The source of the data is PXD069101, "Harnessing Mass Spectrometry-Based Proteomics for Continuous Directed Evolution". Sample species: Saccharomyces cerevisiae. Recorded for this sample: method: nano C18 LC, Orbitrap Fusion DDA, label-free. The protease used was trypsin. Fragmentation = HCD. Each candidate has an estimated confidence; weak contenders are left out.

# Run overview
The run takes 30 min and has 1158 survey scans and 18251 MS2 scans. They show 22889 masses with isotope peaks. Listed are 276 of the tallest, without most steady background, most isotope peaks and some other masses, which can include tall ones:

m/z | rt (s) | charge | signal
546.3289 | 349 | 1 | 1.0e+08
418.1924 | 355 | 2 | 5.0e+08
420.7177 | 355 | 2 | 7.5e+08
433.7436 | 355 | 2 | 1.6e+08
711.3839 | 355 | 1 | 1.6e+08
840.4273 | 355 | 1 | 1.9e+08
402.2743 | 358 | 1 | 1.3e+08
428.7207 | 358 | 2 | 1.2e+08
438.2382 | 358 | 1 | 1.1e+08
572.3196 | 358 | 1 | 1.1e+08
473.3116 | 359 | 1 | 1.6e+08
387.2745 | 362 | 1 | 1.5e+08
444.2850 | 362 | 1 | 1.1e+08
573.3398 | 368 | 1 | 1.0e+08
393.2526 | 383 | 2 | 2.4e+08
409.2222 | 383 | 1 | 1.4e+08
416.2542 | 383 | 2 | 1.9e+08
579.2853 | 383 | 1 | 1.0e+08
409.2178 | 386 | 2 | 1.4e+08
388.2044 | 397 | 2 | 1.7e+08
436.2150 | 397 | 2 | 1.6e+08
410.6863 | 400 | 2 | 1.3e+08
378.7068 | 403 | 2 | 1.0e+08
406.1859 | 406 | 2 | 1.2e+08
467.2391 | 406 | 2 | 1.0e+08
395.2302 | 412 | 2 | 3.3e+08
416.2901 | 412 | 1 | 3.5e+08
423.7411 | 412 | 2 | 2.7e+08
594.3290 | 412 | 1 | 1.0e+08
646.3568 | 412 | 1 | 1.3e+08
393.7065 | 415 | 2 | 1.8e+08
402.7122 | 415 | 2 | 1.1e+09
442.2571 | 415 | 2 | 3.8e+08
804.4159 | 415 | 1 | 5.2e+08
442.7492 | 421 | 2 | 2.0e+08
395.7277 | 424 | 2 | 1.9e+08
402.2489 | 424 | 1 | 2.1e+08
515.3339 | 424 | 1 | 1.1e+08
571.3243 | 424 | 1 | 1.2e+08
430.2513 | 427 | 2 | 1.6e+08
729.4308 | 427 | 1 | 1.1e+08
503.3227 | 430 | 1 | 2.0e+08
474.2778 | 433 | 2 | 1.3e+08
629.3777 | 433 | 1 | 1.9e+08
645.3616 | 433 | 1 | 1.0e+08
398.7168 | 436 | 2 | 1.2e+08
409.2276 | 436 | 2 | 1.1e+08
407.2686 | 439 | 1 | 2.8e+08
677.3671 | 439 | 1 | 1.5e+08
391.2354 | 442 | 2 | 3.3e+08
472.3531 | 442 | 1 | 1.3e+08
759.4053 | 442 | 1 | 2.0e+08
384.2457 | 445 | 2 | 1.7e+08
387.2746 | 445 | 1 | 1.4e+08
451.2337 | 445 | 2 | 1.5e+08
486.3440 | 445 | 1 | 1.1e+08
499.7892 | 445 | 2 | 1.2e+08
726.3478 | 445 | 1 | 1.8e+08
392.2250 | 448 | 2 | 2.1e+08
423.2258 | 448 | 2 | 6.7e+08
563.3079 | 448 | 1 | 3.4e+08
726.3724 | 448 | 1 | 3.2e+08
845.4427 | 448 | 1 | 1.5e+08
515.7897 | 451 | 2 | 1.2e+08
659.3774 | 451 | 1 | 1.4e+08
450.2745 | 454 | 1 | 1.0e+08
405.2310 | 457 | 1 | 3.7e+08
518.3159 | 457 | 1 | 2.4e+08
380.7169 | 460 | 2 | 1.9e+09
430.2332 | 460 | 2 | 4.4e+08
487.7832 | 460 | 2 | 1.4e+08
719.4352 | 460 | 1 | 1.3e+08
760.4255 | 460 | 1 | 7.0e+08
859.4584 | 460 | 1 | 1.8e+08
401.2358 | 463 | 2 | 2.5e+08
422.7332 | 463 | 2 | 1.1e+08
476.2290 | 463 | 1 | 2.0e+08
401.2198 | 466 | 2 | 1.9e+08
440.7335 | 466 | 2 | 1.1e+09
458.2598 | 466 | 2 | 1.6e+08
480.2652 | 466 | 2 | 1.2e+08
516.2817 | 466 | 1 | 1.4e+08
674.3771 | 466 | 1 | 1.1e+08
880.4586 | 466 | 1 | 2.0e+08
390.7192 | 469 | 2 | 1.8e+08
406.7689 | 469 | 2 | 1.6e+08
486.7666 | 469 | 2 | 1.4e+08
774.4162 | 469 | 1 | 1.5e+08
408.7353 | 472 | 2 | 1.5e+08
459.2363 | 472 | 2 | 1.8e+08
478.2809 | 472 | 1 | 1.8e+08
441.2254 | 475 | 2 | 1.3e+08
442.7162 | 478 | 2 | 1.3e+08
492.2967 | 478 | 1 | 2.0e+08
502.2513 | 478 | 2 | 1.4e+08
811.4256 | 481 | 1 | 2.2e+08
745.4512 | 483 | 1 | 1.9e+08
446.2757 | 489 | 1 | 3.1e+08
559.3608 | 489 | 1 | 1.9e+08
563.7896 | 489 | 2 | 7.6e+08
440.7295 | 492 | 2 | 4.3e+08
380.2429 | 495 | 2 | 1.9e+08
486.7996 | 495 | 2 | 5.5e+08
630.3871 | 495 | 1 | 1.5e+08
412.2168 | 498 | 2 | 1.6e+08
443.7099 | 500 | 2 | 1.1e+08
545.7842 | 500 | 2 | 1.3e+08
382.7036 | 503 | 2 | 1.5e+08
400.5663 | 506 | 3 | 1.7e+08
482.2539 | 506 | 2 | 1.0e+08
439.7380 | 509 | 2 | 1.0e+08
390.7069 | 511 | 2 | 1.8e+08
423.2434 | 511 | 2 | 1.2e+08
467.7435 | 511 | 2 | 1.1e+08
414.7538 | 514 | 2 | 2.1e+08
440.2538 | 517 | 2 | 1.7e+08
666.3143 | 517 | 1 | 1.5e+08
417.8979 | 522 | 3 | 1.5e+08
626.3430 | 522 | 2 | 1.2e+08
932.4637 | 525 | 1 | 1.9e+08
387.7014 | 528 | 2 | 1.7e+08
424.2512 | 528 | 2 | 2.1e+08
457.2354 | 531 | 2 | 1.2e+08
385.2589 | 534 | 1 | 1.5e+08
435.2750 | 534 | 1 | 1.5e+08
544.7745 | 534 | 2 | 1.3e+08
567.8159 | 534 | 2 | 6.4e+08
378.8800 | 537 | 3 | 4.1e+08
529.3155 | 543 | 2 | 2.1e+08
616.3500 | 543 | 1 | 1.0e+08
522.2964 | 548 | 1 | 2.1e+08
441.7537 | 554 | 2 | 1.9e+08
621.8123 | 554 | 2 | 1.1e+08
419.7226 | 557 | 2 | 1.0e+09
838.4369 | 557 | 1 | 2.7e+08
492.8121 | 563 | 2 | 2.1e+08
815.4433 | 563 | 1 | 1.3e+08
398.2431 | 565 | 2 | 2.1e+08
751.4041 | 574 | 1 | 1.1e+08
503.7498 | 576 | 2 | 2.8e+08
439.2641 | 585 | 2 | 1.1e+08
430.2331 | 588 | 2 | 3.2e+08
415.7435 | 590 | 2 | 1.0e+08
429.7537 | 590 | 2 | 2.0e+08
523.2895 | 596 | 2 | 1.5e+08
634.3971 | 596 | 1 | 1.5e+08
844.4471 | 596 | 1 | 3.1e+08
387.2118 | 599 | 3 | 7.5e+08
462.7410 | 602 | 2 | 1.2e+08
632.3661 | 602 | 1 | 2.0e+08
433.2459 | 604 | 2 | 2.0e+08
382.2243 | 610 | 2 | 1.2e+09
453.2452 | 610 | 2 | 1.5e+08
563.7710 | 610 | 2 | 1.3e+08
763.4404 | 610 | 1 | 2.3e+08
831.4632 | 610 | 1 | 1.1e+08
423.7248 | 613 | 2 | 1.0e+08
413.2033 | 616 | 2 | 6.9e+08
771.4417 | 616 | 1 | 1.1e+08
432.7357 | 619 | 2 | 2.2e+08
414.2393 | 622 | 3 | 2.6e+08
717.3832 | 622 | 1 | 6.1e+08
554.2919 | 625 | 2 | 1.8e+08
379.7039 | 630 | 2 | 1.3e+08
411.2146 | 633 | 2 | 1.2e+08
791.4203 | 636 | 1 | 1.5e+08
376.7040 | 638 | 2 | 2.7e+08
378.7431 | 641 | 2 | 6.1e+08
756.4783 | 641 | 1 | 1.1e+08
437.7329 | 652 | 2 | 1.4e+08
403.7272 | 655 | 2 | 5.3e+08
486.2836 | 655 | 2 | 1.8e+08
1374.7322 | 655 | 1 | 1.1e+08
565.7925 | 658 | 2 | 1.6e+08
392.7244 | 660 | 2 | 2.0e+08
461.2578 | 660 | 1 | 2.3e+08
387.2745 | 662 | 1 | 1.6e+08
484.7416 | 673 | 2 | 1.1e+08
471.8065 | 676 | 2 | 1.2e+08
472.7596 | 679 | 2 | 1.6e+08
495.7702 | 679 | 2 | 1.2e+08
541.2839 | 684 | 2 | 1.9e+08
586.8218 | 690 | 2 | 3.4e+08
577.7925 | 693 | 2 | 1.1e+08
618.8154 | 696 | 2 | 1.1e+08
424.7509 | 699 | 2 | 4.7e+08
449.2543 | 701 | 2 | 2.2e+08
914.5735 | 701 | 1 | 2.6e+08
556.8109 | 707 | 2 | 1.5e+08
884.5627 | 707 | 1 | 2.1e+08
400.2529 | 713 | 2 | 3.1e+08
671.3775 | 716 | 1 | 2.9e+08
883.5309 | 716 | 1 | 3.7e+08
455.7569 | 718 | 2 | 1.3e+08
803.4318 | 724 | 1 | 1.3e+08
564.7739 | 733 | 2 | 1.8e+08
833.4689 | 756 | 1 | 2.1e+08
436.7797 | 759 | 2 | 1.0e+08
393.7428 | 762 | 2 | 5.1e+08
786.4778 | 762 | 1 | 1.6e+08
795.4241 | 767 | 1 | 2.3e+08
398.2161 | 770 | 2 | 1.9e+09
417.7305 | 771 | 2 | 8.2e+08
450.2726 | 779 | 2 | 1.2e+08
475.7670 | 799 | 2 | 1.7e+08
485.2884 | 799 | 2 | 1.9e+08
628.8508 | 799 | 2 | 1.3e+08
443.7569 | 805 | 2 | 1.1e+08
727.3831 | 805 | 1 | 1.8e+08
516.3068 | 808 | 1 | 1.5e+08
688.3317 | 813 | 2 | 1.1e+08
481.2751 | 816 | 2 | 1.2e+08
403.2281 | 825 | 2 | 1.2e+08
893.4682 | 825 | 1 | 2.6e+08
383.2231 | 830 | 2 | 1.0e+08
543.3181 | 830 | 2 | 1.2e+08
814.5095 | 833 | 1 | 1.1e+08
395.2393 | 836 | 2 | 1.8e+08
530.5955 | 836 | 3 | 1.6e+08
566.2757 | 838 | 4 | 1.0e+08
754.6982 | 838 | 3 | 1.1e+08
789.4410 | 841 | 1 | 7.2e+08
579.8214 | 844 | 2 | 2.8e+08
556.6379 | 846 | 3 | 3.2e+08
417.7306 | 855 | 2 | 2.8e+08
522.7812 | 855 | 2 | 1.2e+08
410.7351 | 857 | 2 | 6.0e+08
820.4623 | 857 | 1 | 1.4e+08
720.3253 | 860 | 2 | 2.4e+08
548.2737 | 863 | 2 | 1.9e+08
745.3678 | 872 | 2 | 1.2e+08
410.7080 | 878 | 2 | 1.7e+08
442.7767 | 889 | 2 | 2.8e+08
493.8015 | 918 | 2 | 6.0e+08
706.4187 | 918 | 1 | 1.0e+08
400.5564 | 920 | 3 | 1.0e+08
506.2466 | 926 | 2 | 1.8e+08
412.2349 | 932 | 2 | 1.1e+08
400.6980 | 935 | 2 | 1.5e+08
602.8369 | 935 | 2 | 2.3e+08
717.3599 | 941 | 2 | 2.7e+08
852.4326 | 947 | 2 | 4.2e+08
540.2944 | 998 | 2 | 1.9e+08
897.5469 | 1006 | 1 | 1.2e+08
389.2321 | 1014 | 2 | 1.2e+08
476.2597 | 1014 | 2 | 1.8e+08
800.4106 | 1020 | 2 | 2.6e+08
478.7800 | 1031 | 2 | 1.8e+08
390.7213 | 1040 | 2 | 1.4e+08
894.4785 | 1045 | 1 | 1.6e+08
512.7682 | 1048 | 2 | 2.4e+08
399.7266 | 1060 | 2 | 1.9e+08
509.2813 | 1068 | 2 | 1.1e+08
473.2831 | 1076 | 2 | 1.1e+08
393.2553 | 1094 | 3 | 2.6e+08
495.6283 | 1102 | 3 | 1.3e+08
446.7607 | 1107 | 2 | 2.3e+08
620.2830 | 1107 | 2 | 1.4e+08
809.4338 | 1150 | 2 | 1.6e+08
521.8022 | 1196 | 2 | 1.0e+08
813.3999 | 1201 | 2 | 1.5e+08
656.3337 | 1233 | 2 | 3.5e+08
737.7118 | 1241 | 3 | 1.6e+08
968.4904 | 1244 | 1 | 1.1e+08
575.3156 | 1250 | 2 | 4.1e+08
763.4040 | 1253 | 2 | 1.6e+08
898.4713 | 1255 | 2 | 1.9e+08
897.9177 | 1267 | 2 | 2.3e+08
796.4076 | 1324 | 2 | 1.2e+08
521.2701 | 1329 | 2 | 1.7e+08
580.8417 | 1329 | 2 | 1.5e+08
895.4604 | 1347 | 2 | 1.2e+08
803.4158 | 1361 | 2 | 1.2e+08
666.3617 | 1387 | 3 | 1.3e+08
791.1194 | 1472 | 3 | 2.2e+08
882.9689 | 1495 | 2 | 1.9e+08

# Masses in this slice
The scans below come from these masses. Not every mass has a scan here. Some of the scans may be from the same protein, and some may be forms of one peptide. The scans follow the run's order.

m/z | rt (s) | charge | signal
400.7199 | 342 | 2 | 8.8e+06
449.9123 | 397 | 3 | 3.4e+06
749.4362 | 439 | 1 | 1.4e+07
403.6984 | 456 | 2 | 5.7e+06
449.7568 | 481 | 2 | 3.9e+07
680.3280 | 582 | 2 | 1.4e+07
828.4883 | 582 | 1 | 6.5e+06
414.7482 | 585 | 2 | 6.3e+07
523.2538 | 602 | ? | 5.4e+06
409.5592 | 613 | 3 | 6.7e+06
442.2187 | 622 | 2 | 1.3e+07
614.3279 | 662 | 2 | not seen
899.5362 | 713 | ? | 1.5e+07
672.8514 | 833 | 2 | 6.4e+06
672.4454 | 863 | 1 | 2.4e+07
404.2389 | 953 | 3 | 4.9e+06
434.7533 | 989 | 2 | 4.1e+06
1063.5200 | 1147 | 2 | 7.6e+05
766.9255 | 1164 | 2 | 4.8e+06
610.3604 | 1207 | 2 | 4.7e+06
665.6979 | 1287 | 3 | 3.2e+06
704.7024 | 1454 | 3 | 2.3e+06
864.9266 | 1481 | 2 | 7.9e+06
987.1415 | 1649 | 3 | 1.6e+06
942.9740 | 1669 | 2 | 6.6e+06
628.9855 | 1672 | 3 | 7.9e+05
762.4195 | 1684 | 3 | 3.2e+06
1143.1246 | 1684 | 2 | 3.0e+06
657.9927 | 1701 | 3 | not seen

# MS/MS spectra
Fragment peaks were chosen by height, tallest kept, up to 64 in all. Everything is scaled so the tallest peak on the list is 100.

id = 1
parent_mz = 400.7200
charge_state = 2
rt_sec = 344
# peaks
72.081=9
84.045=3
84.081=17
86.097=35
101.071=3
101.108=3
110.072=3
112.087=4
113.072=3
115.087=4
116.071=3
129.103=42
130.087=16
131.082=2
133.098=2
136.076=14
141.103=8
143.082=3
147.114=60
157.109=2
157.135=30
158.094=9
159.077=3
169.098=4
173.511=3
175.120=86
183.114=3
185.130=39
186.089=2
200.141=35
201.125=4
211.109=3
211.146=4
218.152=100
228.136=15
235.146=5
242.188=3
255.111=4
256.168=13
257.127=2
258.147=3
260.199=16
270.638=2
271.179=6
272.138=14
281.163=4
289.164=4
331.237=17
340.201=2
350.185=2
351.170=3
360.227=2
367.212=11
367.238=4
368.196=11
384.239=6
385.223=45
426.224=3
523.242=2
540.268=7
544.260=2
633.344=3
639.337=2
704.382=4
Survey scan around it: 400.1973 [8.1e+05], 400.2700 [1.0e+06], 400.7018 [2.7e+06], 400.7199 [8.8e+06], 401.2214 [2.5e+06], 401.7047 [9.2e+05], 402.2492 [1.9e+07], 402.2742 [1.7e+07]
Peak annotations: none
Match: unidentified

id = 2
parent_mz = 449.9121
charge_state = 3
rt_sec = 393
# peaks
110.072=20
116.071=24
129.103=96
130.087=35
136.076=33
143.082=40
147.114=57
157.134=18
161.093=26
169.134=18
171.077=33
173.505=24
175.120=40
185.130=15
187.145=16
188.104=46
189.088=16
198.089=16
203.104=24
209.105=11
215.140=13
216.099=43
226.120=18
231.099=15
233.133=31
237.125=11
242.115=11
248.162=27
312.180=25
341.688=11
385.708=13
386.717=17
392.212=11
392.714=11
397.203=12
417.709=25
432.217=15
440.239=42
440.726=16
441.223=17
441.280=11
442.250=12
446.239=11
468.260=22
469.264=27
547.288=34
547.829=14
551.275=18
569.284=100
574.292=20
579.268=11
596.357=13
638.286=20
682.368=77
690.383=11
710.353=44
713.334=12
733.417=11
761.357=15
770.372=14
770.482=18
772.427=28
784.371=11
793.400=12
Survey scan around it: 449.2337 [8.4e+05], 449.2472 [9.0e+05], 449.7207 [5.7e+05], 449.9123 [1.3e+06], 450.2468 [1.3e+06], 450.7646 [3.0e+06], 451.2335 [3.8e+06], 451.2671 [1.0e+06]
Peak annotations: [(147.114, "y1 +K"), (248.162, "y2 +T"), (733.417, "y6"), (129.103, "y1-H2O"), (130.087, "y1-NH3"), (116.071, "y2-NH3 2+"), (551.275, "y10-NH3 2+")]
Match: KTEAANKVEETK [90%]
Protein: Protein ZEO1 (ZEO1, Q08245)

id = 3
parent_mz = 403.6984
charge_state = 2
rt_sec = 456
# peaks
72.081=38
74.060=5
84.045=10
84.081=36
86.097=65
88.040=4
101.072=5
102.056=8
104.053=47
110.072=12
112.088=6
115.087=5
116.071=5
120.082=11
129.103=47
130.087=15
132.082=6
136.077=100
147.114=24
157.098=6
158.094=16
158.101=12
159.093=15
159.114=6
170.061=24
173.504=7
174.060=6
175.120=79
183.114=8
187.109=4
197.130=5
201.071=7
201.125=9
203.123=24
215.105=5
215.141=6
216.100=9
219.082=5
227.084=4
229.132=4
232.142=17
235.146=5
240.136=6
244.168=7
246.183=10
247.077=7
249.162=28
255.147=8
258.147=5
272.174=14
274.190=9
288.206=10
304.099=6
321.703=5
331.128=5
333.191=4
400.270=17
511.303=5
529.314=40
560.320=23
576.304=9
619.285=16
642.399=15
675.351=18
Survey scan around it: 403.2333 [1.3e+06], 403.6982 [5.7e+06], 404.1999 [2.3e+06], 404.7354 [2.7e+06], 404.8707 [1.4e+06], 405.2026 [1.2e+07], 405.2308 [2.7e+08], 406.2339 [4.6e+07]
Peak annotations: [(175.120, "y1 +R"), (333.191, "y3 +SA"), (560.320, "y6 +GVA"), (675.351, "y7 +D"), (247.077, "b2 +MD"), (304.099, "b3 +G"), (158.094, "y1-NH3"), (229.132, "y2-NH3"), (219.082, "a2"), (240.136, "int. VAS-H2O"), (258.147, "int. VAS"), (72.081, "immonium V"), (88.040, "immonium D"), (104.053, "immonium M"), (112.088, "immonium R-NH3")]
Match: MDGVASAR [98%]
Protein: Glutamate--tRNA ligase, cytoplasmic (GUS1, P46655)

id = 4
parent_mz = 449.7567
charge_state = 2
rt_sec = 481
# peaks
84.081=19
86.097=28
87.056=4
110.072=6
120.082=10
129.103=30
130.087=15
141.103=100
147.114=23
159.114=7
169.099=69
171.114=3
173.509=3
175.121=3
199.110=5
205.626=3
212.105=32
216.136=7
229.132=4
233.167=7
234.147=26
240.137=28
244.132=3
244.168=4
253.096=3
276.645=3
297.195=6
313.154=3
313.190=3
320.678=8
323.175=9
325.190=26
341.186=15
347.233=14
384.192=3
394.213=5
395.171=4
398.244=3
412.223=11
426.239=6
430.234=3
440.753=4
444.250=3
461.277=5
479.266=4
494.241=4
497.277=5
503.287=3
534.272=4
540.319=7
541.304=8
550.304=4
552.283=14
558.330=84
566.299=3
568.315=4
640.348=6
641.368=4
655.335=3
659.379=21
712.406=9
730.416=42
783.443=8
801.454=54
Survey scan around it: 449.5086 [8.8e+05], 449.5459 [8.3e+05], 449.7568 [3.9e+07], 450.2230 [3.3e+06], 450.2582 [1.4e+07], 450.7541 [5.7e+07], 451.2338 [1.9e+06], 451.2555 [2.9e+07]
Peak annotations: [(147.114, "y1 +K"), (234.147, "y2 +S"), (347.233, "y3 +L"), (461.277, "y4 +N"), (558.330, "y5 +P"), (659.379, "y6 +T"), (730.416, "y7 +A"), (801.454, "y8 +A"), (169.099, "b2 +PA"), (240.137, "b3 +A"), (341.186, "b4 +T"), (552.283, "b6 +PN"), (129.103, "y1-H2O"), (130.087, "y1-NH3"), (216.136, "y2-H2O"), (444.250, "y4-NH3"), (540.319, "y5-H2O"), (541.304, "y5-NH3"), (641.368, "y6-H2O"), (712.406, "y7-H2O"), (783.443, "y8-H2O"), (323.175, "b4-H2O"), (534.272, "b6-H2O"), (141.103, "a2"), (313.190, "a4"), (440.753, "parent-H2O 2+"), (171.114, "int. TP-CO"), (199.110, "int. TP"), (212.105, "int. PN"), (244.132, "int. AAT"), (313.154, "int. TPN"), (325.190, "int. PNL"), (384.192, "int. ATPN"), (412.223, "int. PNLS"), (426.239, "int. TPNL"), (84.081, "immonium K-NH3"), (86.097, "immonium L/I"), (87.056, "immonium N")]
Match: PAATPNLSK [90%]; or SVDHLLSK [5%]
Protein: Protein MRH1 (MRH1, Q12117)

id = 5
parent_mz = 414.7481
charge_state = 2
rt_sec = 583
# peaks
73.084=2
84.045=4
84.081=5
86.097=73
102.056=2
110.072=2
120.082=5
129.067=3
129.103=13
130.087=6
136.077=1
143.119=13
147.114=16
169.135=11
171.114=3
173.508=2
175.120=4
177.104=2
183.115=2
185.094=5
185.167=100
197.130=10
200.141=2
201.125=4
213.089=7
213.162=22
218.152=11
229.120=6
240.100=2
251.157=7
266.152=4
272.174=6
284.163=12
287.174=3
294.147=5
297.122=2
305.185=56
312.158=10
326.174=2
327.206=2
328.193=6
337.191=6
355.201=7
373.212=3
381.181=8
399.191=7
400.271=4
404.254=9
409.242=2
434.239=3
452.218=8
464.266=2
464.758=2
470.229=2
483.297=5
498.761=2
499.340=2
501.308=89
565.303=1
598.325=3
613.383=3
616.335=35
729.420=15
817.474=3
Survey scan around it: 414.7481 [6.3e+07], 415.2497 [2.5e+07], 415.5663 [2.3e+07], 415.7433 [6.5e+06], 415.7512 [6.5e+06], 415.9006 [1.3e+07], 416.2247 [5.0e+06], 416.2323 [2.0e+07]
Peak annotations: [(147.114, "y1 +K"), (218.152, "y2 +A"), (305.185, "y3 +S"), (404.254, "y4 +V"), (501.308, "y5 +P"), (251.157, "y5 2+"), (616.335, "y6 +D"), (729.420, "y7 +L"), (213.162, "b2 +VL"), (328.193, "b3 +D"), (129.103, "y1-H2O"), (130.087, "y1-NH3"), (200.141, "y2-H2O"), (201.125, "y2-NH3"), (287.174, "y3-H2O"), (483.297, "y5-H2O"), (598.325, "y6-H2O"), (185.167, "a2"), (169.135, "int. PV-CO"), (185.094, "int. DP-CO"), (197.130, "int. PV"), (213.089, "int. DP"), (229.120, "int. LD"), (266.152, "int. PVS-H2O"), (284.163, "int. PVS"), (312.158, "int. DPV"), (326.174, "int. LDP"), (355.201, "int. PVSA"), (399.191, "int. DPVS"), (84.081, "immonium K-NH3"), (86.097, "immonium L/I")]
Match: VLDPVSAK [99%]
Protein: Transaldolase (TAL1, P15019)

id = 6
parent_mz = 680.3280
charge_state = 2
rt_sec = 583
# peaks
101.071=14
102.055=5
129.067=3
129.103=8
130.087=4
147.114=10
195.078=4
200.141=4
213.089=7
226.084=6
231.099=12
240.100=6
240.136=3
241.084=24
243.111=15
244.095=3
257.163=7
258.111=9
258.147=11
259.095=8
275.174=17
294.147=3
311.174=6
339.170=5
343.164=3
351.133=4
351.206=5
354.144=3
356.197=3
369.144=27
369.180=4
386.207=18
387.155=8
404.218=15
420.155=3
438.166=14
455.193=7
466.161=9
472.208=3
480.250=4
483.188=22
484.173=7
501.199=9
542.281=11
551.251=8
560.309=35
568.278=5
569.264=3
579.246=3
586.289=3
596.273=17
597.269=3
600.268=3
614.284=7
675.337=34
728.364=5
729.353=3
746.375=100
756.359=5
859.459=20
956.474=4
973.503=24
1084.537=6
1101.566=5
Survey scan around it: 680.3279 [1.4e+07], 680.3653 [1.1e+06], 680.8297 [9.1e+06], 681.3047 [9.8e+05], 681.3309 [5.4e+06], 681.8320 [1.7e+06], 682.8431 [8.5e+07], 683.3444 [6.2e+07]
Peak annotations: [(147.114, "y1 +K"), (275.174, "y2 +Q"), (404.218, "y3 +E"), (560.309, "y5 +GV"), (675.337, "y6 +D"), (746.375, "y7 +A"), (859.459, "y8 +I"), (973.503, "y9 +N"), (1101.566, "y10 +Q"), (259.095, "b2 +EE"), (387.155, "b3 +Q"), (501.199, "b4 +N"), (614.284, "b5 +I"), (129.103, "y1-H2O"), (130.087, "y1-NH3"), (257.163, "y2-H2O"), (258.147, "y2-NH3"), (386.207, "y3-H2O"), (728.364, "y7-H2O"), (729.353, "y7-NH3"), (956.474, "y9-NH3"), (1084.537, "y10-NH3"), (542.281, "y10-H2O 2+"), (241.084, "b2-H2O"), (369.144, "b3-H2O"), (483.188, "b4-H2O"), (484.173, "b4-NH3"), (596.273, "b5-H2O"), (102.055, "a1"), (231.099, "a2"), (586.289, "a5"), (240.100, "int. EQ-H2O"), (243.111, "int. QN"), (244.095, "int. ADG"), (258.111, "int. EQ"), (343.164, "int. ADGV"), (356.197, "int. QNI"), (101.071, "immonium Q")]
Match: EEQNIADGVEQK [99%]
Protein: Protein ZEO1 (ZEO1, Q08245)

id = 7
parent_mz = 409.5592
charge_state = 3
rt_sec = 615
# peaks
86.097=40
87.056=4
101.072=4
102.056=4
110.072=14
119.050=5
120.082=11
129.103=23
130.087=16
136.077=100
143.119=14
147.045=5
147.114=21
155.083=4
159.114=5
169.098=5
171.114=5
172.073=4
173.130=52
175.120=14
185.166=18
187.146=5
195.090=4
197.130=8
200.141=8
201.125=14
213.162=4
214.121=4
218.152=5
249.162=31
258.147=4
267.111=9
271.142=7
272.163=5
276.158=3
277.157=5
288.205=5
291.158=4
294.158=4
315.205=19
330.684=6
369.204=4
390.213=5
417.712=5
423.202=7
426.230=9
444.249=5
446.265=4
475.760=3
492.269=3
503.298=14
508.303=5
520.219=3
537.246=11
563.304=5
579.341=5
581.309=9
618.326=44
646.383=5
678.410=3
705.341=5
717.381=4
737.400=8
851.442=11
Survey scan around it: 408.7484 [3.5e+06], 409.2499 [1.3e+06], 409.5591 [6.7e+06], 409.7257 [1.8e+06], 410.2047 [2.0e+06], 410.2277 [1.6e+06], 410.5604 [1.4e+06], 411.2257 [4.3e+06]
Peak annotations: [(147.114, "y1 +K"), (218.152, "y2 +A"), (315.205, "y3 +P"), (444.249, "y4 +E"), (581.309, "y5 +H"), (291.158, "y5 2+"), (737.400, "y7 +GV"), (369.204, "y7 2+"), (851.442, "y8 +N"), (426.230, "y8 2+"), (475.760, "y9 2+ +V"), (277.157, "b2 +YL"), (129.103, "y1-H2O"), (130.087, "y1-NH3"), (200.141, "y2-H2O"), (201.125, "y2-NH3"), (417.712, "y8-NH3 2+"), (249.162, "a2"), (169.098, "int. PA"), (172.073, "int. NG"), (185.166, "int. LV-CO"), (213.162, "int. LV"), (214.121, "int. VN"), (267.111, "int. HE"), (271.142, "int. VNG"), (294.158, "int. GVH"), (423.202, "int. GVHE"), (86.097, "immonium L/I"), (87.056, "immonium N"), (102.056, "immonium E"), (110.072, "immonium H"), (136.077, "immonium Y")]
Match: YLVNGVHEPAK [99%]
Protein: Eukaryotic translation initiation factor 5 (TIF5, P38431)

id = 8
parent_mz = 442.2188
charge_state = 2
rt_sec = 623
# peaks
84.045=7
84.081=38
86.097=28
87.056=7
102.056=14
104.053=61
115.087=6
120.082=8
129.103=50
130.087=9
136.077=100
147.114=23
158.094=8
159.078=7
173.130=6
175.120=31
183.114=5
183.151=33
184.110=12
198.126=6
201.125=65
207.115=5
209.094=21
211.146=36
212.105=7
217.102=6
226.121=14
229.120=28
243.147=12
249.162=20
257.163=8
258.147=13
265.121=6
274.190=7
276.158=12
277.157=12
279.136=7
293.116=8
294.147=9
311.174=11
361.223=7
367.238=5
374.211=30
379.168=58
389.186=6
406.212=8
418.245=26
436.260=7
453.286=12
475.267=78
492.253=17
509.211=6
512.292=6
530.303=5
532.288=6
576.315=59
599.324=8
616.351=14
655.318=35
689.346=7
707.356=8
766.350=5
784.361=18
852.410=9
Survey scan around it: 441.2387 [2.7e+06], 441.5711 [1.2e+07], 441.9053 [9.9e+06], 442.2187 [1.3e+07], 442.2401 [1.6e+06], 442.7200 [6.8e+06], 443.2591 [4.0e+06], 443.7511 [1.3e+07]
Peak annotations: [(147.114, "y1 +K"), (276.158, "y2 +E"), (379.168, "y3 +C"), (492.253, "y4 +I"), (655.318, "y5 +Y"), (784.361, "y6 +E"), (229.120, "b2 +VE"), (129.103, "y1-H2O"), (130.087, "y1-NH3"), (258.147, "y2-H2O"), (766.350, "y6-H2O"), (201.125, "a2"), (509.211, "int. EYIC"), (84.045, "immonium E-H2O"), (84.081, "immonium K-NH3"), (86.097, "immonium L/I"), (102.056, "immonium E"), (136.077, "immonium Y")]
Match: VEYICEK [99%]
Protein: Serine hydroxymethyltransferase, cytosolic (SHM2, P37291)

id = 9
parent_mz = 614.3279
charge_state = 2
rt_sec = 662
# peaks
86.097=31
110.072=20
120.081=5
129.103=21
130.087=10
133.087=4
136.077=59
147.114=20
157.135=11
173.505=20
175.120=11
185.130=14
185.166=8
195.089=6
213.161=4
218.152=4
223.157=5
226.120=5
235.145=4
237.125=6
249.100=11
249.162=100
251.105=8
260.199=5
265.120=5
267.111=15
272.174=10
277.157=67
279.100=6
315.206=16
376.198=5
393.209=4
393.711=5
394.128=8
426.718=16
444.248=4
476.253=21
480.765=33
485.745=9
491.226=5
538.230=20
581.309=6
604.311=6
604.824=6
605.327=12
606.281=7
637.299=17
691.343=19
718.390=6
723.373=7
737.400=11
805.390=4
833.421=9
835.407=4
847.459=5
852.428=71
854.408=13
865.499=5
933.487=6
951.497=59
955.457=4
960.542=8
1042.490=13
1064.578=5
Relative to scan 7, the neutral mass is about 0.99 Da heavier. The peaks in common include that scan's b2, y1, y2, y3, y4, y5 and y7. Shifted by that mass, divided by the ion's charge: scan 7's y8 to 852.428, y8 2+ to 426.718, y9 2+ to 476.253.
Peak annotations: [(147.114, "y1 +K"), (218.152, "y2 +A"), (315.206, "y3 +P"), (444.248, "y4 +E"), (581.309, "y5 +H"), (737.400, "y7 +GV"), (852.428, "y8 +N(+0.98)"), (426.718, "y8 2+"), (951.497, "y9 +V"), (476.253, "y9 2+"), (1064.578, "y10 +L"), (277.157, "b2 +YL"), (129.103, "y1-H2O"), (130.087, "y1-NH3"), (835.407, "y8-NH3"), (933.487, "y9-H2O"), (249.162, "a2"), (605.327, "parent-H2O 2+"), (185.166, "int. LV-CO"), (213.161, "int. LV"), (249.100, "int. HE-H2O"), (267.111, "int. HE"), (86.097, "immonium L/I"), (110.072, "immonium H"), (136.077, "immonium Y")]
Match: YLVN(+0.98)GVHEPAK [98%]
Protein: Eukaryotic translation initiation factor 5 (TIF5, P38431)

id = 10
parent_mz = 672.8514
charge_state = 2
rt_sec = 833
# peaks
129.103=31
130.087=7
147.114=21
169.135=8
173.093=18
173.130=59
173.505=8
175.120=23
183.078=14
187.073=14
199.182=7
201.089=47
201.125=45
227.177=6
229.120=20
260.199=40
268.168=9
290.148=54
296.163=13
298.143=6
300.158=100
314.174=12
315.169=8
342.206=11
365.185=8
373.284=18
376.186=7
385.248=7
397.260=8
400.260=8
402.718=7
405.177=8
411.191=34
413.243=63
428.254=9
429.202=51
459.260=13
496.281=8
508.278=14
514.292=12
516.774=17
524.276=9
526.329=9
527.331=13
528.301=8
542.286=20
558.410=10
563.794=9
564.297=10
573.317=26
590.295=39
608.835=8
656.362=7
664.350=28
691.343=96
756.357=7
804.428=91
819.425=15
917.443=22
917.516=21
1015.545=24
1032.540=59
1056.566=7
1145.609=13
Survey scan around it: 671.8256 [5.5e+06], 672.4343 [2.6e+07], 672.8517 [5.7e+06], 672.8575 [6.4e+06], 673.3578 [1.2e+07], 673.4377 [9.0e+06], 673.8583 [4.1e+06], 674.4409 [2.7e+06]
Peak annotations: none
Match: no reliable match

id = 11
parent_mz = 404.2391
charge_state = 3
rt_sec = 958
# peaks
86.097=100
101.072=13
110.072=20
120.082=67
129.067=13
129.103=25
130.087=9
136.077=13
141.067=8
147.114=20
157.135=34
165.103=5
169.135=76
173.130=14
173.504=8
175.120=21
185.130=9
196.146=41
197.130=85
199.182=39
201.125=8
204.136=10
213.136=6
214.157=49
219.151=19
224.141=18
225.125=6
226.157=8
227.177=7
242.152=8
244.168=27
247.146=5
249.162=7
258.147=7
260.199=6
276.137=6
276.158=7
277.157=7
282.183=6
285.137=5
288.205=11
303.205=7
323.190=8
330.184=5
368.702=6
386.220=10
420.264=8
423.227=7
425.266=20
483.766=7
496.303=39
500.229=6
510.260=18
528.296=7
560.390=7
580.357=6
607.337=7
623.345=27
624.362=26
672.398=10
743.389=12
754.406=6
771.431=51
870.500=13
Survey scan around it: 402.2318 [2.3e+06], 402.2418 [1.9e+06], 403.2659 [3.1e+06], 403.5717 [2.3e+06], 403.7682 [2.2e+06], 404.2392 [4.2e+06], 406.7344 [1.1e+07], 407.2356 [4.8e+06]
Peak annotations: [(147.114, "y1 +K"), (244.168, "y2 +P"), (528.296, "y4 +FH"), (743.389, "y6 +SQ"), (227.177, "b2 +LI"), (129.103, "y1-H2O"), (130.087, "y1-NH3"), (226.157, "y2-H2O"), (483.766, "y8-H2O 2+"), (199.182, "a2"), (500.229, "int. SQFH"), (86.097, "immonium L/I"), (101.072, "immonium Q"), (110.072, "immonium H"), (120.082, "immonium F")]
Match: LIQLSQFHPK [99%]
Protein: Peroxisomal protein 2 (PXP2, P47148)

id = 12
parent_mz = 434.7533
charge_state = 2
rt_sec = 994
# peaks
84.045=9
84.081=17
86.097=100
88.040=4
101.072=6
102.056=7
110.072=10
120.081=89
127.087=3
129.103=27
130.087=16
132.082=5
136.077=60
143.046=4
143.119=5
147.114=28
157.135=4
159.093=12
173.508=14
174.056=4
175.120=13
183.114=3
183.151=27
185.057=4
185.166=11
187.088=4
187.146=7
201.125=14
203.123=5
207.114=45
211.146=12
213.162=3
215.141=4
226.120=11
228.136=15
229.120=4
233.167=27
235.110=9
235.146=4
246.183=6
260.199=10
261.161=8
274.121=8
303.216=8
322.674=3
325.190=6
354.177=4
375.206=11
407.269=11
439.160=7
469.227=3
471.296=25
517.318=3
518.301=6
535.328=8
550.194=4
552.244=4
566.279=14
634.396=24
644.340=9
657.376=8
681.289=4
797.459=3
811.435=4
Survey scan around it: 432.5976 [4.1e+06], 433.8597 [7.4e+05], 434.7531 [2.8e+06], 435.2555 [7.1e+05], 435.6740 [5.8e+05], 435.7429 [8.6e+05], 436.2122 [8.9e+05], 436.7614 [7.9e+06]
Peak annotations: [(147.114, "y1 +K"), (260.199, "y2 +L"), (407.269, "y3 +F"), (535.328, "y4 +Q"), (634.396, "y5 +V"), (797.459, "y6 +Y"), (235.110, "b2 +AY"), (129.103, "y1-H2O"), (130.087, "y1-NH3"), (517.318, "y4-H2O"), (518.301, "y4-NH3"), (207.114, "a2"), (228.136, "int. VQ"), (233.167, "int. FL-CO"), (261.161, "int. FL"), (375.206, "int. VQF"), (84.045, "immonium Q-NH3"), (84.081, "immonium K-NH3"), (86.097, "immonium L/I"), (101.072, "immonium Q"), (120.081, "immonium F"), (136.077, "immonium Y")]
Match: AYVQFLK [99%]
Protein: Phosphoglucomutase 1 (PGM1, P33401)

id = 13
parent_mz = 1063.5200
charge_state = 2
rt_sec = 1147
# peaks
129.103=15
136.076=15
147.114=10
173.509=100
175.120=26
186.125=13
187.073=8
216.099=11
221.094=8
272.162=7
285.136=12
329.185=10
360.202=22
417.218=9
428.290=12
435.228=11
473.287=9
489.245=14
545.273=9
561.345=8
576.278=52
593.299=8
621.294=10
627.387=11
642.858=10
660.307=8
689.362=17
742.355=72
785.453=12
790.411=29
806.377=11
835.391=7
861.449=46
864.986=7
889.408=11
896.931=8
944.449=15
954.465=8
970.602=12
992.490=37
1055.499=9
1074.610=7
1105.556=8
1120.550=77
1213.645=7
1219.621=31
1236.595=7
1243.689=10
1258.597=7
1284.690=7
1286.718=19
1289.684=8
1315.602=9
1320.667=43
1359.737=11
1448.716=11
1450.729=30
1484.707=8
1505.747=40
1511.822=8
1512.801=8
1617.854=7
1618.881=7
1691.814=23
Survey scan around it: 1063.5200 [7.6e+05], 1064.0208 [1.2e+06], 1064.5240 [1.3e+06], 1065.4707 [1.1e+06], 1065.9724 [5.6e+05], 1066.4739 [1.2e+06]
Peak annotations: [(175.120, "y1 +R"), (360.202, "y3 +GQ"), (489.245, "y4 +E"), (576.278, "y5 +S"), (689.362, "y6 +L"), (790.411, "y7 +T"), (861.449, "y8 +A"), (992.490, "y9 +M"), (1120.550, "y10 +Q"), (1219.621, "y11 +V"), (1320.667, "y12 +T"), (1448.716, "y13 +Q"), (1505.747, "y14 +G"), (1691.814, "y16 +GE"), (896.931, "y17 2+ +T"), (221.094, "b2 +YG"), (435.228, "b4 +LT"), (621.294, "b6 +GE"), (806.377, "b8 +GQ"), (417.218, "b4-H2O"), (660.307, "b7-H2O"), (889.408, "b9-H2O"), (593.299, "a6"), (187.073, "int. GE"), (272.162, "int. GLT"), (329.185, "int. QTV"), (136.076, "immonium Y")]
Match: YGLTGEGQTVQMATLSEGQR [99%]
Protein: ABC transporter ATP-binding protein ARB1 (ARB1, P40024)

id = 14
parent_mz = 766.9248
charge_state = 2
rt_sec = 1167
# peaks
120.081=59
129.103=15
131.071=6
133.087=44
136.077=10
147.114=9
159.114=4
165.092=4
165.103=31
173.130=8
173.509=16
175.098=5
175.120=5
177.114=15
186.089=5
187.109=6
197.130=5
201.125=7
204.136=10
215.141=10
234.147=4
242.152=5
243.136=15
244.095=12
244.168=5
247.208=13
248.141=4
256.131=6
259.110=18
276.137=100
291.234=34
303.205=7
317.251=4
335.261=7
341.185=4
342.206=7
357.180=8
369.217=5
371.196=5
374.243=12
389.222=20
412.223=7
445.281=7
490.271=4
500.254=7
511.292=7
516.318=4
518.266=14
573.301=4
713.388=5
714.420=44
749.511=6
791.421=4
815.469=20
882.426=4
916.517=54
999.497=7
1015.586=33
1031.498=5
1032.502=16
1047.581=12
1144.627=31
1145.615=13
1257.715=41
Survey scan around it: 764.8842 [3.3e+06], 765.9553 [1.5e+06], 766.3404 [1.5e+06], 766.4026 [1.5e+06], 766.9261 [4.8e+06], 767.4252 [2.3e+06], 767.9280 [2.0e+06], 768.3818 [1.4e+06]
Peak annotations: [(147.114, "y1 +K"), (204.136, "y2 +G"), (303.205, "y3 +V"), (374.243, "y4 +A"), (445.281, "y5 +A"), (516.318, "y6 +A"), (714.420, "y8 +PT"), (815.469, "y9 +T"), (916.517, "y10 +T"), (1015.586, "y11 +V"), (1144.627, "y12 +E"), (1257.715, "y13 +L"), (276.137, "b2 +FQ"), (389.222, "b3 +L"), (518.266, "b4 +E"), (129.103, "y1-H2O"), (187.109, "y2-NH3"), (259.110, "b2-NH3"), (500.254, "b4-H2O"), (248.141, "a2"), (490.271, "a4"), (173.130, "int. VT-CO"), (201.125, "int. VT"), (215.141, "int. LE-CO"), (242.152, "int. QL"), (243.136, "int. LE"), (341.185, "int. PTAA"), (342.206, "int. LEV"), (371.196, "int. QLE"), (412.223, "int. PTAAA"), (511.292, "int. PTAAAV"), (120.081, "immonium F")]
Match: FQLEVTTPTAAAVGK [99%]
Protein: Mitochondrial 2-oxodicarboxylate carrier 2 (ODC2, Q99297)

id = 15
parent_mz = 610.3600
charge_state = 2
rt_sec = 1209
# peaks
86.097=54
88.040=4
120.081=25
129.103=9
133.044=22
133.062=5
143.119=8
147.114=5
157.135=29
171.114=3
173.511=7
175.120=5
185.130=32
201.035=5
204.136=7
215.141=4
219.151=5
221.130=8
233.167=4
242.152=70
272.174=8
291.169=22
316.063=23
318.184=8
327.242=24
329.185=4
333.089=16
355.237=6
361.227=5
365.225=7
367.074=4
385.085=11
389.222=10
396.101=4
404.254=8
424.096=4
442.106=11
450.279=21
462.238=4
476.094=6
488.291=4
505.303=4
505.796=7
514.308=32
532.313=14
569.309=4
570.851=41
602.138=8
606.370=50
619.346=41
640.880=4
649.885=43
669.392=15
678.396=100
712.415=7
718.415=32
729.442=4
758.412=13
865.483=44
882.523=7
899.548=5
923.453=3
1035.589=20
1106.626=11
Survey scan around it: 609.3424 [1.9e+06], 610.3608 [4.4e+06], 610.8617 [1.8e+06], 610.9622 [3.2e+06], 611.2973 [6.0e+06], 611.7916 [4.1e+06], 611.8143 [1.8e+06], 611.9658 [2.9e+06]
Peak annotations: [(147.114, "y1 +K"), (204.136, "y2 +G"), (291.169, "y3 +S"), (404.254, "y4 +I"), (532.313, "y6 +GA"), (619.346, "y7 +S"), (718.415, "y8 +V"), (865.483, "y9 +F"), (1035.589, "y11 +GL"), (1106.626, "y12 +A"), (185.130, "b2 +IA"), (242.152, "b3 +G"), (355.237, "b4 +L"), (129.103, "y1-H2O"), (157.135, "a2"), (327.242, "a4"), (143.119, "int. GL-CO"), (171.114, "int. GL"), (318.184, "int. GLF"), (329.185, "int. SGAI"), (389.222, "int. AGLF"), (86.097, "immonium L/I"), (120.081, "immonium F")]
Match: IAGLFVSGAISGK [99%]
Protein: Protein RFS1 (RFS1, P38234)

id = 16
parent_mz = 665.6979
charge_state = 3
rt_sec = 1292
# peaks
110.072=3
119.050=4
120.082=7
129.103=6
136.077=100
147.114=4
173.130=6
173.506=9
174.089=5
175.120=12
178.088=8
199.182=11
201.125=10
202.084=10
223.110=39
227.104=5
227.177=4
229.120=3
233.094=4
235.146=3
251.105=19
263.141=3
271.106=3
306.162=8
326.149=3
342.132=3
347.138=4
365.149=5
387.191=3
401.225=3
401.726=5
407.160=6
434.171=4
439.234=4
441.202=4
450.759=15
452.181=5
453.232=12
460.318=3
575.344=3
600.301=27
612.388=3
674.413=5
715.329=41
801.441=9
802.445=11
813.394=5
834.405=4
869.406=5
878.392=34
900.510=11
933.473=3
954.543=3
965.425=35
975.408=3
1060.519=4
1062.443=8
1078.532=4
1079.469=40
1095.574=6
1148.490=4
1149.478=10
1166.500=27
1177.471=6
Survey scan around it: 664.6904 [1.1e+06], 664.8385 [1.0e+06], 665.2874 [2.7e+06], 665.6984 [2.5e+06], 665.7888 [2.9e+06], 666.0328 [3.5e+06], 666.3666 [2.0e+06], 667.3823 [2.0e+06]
Peak annotations: [(147.114, "y1 +K"), (460.318, "y4 +SII"), (575.344, "y5 +D"), (674.413, "y6 +V"), (900.510, "y8 +PE"), (450.759, "y8 2+"), (227.177, "b2 +LI"), (1095.574, "b10"), (129.103, "y1-H2O"), (199.182, "a2"), (110.072, "immonium H")]
Match: LITSHLVDTDPEVDSIIK [90%]
Protein: Serine hydroxymethyltransferase, cytosolic (SHM2, P37291)

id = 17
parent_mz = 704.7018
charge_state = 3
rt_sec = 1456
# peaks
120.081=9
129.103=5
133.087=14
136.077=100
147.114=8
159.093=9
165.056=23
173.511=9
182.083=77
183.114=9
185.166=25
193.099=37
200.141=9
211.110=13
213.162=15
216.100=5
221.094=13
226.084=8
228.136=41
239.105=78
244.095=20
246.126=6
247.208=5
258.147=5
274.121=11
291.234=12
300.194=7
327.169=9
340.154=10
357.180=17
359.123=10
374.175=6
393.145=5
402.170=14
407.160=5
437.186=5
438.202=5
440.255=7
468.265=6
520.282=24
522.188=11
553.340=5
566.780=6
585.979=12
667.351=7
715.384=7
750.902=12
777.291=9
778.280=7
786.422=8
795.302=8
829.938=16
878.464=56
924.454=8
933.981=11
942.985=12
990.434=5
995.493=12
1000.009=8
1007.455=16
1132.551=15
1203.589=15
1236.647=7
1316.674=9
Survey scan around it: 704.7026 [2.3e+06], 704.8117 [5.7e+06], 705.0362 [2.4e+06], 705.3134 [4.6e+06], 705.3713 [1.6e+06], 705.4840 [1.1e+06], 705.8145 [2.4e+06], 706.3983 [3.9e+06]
Peak annotations: [(147.114, "y1 +K"), (520.282, "y4 +PFE"), (667.351, "y5 +F"), (924.454, "y7 +EQ"), (995.493, "y8 +A"), (1132.551, "y9 +H"), (566.780, "y9 2+"), (1203.589, "y10 +A"), (1316.674, "y11 +L"), (715.384, "y12 2+ +L"), (750.902, "y13 2+ +A"), (786.422, "y14 2+ +A"), (829.938, "y15 2+ +S"), (878.464, "y16 2+ +P"), (585.979, "y16 3+"), (942.985, "y17 2+ +E"), (1000.009, "y18 2+ +N"), (228.136, "b2 +IN"), (357.180, "b3 +E"), (129.103, "y1-H2O"), (258.147, "y2-H2O"), (933.981, "y17-H2O 2+"), (211.110, "b2-NH3"), (340.154, "b3-NH3"), (200.141, "a2"), (327.169, "int. PSAA"), (374.175, "int. PFE"), (440.255, "int. PSAAL"), (553.340, "int. PSAALL"), (120.081, "immonium F")]
Match: INEPSAALLAHAEQFPFEK [99%]
Protein: Ribosome-associated complex subunit SSZ1 (SSZ1, P38788)

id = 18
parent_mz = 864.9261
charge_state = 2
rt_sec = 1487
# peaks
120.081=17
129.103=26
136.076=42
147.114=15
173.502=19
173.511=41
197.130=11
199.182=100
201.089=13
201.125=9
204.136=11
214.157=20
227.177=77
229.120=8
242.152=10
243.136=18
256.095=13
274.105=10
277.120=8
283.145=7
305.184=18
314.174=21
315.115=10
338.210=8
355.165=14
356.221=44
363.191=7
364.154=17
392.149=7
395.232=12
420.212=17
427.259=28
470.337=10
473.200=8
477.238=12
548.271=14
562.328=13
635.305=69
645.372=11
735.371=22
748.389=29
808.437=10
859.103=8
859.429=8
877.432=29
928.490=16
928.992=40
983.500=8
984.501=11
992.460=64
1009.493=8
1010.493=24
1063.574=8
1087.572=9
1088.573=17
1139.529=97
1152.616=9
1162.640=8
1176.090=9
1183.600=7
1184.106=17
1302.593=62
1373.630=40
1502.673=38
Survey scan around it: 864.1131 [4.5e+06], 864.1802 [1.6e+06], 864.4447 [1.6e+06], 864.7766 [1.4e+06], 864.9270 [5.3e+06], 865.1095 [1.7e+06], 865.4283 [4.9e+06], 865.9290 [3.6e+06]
Peak annotations: [(147.114, "y1 +K"), (204.136, "y2 +G"), (305.184, "y3 +T"), (420.212, "y4 +D"), (548.271, "y5 +Q"), (635.305, "y6 +S"), (748.389, "y7 +I"), (877.432, "y8 +E"), (992.460, "y9 +D"), (1139.529, "y10 +F"), (1302.593, "y11 +Y"), (1373.630, "y12 +A"), (1502.673, "y13 +E"), (227.177, "b2 +LL"), (356.221, "b3 +E"), (427.259, "b4 +A"), (129.103, "y1-H2O"), (859.429, "y8-H2O"), (338.210, "b3-H2O"), (199.182, "a2"), (201.089, "int. EA"), (201.125, "int. IS"), (243.136, "int. LE"), (256.095, "int. DTG-H2O"), (274.105, "int. DTG"), (314.174, "int. LEA"), (364.154, "int. EAY"), (392.149, "int. FDE"), (477.238, "int. LEAY"), (120.081, "immonium F"), (136.076, "immonium Y")]
Match: LLEAYFDEISQDTGK [99%]
Protein: Eukaryotic peptide chain release factor subunit 1 (SUP45, P12385)

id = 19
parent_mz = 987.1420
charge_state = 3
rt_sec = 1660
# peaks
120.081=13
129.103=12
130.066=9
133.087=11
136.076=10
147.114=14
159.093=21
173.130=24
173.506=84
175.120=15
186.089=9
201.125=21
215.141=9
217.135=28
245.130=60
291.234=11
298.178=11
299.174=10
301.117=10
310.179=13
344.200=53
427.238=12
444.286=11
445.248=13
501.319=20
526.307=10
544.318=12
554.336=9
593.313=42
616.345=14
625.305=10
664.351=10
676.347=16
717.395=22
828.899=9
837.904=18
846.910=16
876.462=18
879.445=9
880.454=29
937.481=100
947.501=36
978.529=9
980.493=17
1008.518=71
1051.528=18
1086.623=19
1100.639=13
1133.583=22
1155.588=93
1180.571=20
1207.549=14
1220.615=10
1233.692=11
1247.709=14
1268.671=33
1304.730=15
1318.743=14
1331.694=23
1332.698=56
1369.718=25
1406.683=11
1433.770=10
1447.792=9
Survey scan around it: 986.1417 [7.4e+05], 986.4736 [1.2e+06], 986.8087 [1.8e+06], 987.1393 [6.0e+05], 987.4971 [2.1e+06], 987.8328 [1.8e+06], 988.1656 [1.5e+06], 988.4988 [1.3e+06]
Peak annotations: none
Match: unassigned

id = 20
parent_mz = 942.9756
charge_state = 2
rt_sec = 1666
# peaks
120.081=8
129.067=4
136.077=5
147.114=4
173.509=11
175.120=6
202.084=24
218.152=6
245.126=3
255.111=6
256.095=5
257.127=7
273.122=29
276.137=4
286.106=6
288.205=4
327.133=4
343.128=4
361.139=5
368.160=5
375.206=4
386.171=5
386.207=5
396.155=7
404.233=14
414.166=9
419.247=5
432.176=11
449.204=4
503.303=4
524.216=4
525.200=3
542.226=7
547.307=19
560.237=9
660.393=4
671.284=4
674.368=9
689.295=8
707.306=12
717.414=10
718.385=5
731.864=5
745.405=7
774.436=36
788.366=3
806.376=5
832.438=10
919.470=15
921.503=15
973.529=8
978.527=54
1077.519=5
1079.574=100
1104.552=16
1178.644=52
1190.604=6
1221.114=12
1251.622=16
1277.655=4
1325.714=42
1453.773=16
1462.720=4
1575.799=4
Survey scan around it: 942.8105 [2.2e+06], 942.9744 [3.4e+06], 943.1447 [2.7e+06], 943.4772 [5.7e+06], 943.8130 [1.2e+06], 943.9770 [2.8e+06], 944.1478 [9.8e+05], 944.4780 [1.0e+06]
Peak annotations: [(175.120, "y1 +R"), (288.205, "y2 +L"), (419.247, "y3 +M"), (547.307, "y5 +GA"), (660.393, "y6 +I"), (717.414, "y7 +G"), (774.436, "y8 +G"), (921.503, "y9 +F"), (978.527, "y10 +G"), (1079.574, "y11 +T"), (1178.644, "y12 +V"), (1325.714, "y13 +F"), (1453.773, "y14 +Q"), (361.139, "b4"), (432.176, "b5 +A"), (560.237, "b6 +Q"), (707.306, "b7 +F"), (806.376, "b8 +V"), (718.385, "y14-H2O 2+"), (286.106, "b3-H2O"), (343.128, "b4-H2O"), (414.166, "b5-H2O"), (542.226, "b6-H2O"), (689.295, "b7-H2O"), (788.366, "b8-H2O"), (129.067, "int. GA"), (257.127, "int. GAQ"), (276.137, "int. QF"), (375.206, "int. QFV"), (386.171, "int. EGAQ"), (120.081, "immonium F")]
Match: SSEGAQFVTGFGGIGAMLR [99%]
Protein: Eukaryotic peptide chain release factor subunit 1 (SUP45, P12385)

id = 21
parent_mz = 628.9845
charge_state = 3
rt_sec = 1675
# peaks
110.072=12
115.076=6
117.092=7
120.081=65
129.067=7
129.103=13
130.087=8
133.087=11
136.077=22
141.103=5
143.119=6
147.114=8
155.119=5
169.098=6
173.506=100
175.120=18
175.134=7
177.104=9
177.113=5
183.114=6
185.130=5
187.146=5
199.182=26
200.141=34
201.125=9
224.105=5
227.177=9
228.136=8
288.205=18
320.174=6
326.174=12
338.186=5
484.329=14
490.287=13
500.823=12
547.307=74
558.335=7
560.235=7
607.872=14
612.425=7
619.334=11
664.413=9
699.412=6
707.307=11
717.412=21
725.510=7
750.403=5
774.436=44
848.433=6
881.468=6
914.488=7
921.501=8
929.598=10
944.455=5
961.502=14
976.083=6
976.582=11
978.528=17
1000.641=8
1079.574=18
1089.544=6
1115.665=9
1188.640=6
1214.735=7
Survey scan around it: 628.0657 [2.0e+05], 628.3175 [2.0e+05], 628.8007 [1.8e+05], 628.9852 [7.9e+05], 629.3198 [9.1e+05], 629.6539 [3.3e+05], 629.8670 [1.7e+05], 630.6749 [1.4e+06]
Same neutral mass as scan 20, at another charge and at about the same time. Recurring here: scan 20's y1, y2, y5, y7, y8, y9, y10 and y11.
Peak annotations: [(175.120, "y1 +R"), (288.205, "y2 +L"), (490.287, "y4 +AM"), (547.307, "y5 +G"), (717.412, "y7 +GI"), (774.436, "y8 +G"), (921.501, "y9 +F"), (978.528, "y10 +G"), (1079.574, "y11 +T"), (560.235, "b6"), (707.307, "b7 +F"), (961.502, "y10-NH3"), (228.136, "int. GGI"), (120.081, "immonium F")]
Match: SSEGAQFVTGFGGIGAMLR [99%]
Protein: Eukaryotic peptide chain release factor subunit 1 (SUP45, P12385)

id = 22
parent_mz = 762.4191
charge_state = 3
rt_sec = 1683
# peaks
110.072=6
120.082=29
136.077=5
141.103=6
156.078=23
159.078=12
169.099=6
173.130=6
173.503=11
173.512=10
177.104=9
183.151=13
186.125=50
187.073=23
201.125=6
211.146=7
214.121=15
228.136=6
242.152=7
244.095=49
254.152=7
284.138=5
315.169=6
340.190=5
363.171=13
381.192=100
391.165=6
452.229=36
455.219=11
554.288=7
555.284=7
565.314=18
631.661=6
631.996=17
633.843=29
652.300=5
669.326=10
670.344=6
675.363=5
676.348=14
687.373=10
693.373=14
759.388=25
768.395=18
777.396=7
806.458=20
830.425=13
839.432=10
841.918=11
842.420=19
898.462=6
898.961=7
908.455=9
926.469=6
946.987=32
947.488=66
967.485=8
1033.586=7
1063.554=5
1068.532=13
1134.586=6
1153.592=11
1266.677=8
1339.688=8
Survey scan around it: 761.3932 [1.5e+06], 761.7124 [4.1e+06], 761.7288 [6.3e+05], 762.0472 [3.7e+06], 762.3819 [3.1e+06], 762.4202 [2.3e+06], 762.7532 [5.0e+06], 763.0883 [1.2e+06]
Peak annotations: [(156.078, "y1 +H"), (284.138, "y3 +GA"), (381.192, "y4 +P"), (452.229, "y5 +A"), (565.314, "y6 +L"), (693.373, "y7 +Q"), (806.458, "y8 +L"), (1033.586, "y10 +NL"), (214.121, "b2 +NV"), (768.395, "b8"), (676.348, "y7-NH3"), (186.125, "a2"), (254.152, "int. VPG"), (315.169, "int. SLN"), (555.284, "int. PGVETA"), (110.072, "immonium H")]
Match: NVPGVETANVASLNLLQLAPGAH [90%]
Protein: Large ribosomal subunit protein uL4A (RPL4A, P10664) (or a close relative)

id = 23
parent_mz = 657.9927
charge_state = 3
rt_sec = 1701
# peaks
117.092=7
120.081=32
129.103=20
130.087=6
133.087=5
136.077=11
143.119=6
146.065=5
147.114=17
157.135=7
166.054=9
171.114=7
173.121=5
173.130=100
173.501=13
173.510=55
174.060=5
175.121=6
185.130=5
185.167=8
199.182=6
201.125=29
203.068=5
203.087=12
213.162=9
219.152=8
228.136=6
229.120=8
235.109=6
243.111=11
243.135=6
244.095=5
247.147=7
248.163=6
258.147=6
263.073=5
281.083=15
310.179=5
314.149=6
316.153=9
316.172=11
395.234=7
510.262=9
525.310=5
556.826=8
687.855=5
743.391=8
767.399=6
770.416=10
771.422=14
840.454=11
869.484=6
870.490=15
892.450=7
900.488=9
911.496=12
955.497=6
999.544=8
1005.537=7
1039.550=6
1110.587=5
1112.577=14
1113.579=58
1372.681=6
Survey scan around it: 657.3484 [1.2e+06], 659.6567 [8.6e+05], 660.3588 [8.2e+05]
Peak annotations: [(147.114, "y1 +K"), (525.310, "y4 +SYK"), (840.454, "y7 +SID"), (911.496, "y8 +A"), (1039.550, "y9 +Q"), (1110.587, "y10 +A"), (1372.681, "y12 +DF"), (743.391, "y13 2+ +I"), (174.060, "b1 +(+42.01)-M"), (129.103, "y1-H2O"), (130.087, "y1-NH3"), (146.065, "a1"), (120.081, "immonium F"), (136.077, "immonium Y")]
Match: (+42.01)-MNQAIDFAQASIDSYKK [99%]
Protein: Carboxypeptidase Y inhibitor (TFS1, P14306)

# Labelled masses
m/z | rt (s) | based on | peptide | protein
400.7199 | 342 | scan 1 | unlabelled | -
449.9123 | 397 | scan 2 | KTEAANKVEETK | ZEO1
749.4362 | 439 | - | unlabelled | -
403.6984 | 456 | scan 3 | MDGVASAR | GUS1
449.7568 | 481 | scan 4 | PAATPNLSK | MRH1
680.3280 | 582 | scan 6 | EEQNIADGVEQK | ZEO1
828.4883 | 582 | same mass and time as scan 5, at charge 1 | VLDPVSAK | TAL1
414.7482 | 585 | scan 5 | VLDPVSAK | TAL1
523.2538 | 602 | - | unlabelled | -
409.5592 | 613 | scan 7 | YLVNGVHEPAK | TIF5
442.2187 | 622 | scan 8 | VEYICEK | SHM2
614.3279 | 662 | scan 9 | YLVN(+0.98)GVHEPAK | TIF5
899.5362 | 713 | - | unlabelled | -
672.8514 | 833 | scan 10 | unlabelled | -
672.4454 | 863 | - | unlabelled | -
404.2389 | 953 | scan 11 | LIQLSQFHPK | PXP2
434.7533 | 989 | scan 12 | AYVQFLK | PGM1
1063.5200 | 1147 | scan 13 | YGLTGEGQTVQMATLSEGQR | ARB1
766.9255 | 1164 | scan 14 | FQLEVTTPTAAAVGK | ODC2
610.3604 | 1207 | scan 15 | IAGLFVSGAISGK | RFS1
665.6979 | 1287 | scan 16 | LITSHLVDTDPEVDSIIK | SHM2
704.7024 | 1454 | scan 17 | INEPSAALLAHAEQFPFEK | SSZ1
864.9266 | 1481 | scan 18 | LLEAYFDEISQDTGK | SUP45
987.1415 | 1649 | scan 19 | unlabelled | -
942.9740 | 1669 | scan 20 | SSEGAQFVTGFGGIGAMLR | SUP45
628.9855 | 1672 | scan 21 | SSEGAQFVTGFGGIGAMLR | SUP45
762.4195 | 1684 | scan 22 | NVPGVETANVASLNLLQLAPGAH | RPL4A (or a close relative)
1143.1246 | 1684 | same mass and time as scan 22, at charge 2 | NVPGVETANVASLNLLQLAPGAH | RPL4A (or a close relative)
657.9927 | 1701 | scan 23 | (+42.01)-MNQAIDFAQASIDSYKK | TFS1

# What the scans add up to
- Scans 2 and 6: 2 peptides of Protein ZEO1 (ZEO1, Q08245). These scans cover residues 58-81 of its 113 residues.
- Scans 8 and 16: 2 peptides of Serine hydroxymethyltransferase, cytosolic (SHM2, P37291). These scans cover residues 12-29 and 364-370 of its 469 residues.
- Scans 18, 20 and 21: 2 peptides of Eukaryotic peptide chain release factor subunit 1 (SUP45, P12385). These scans cover residues 283-297 and 391-409 of its 437 residues.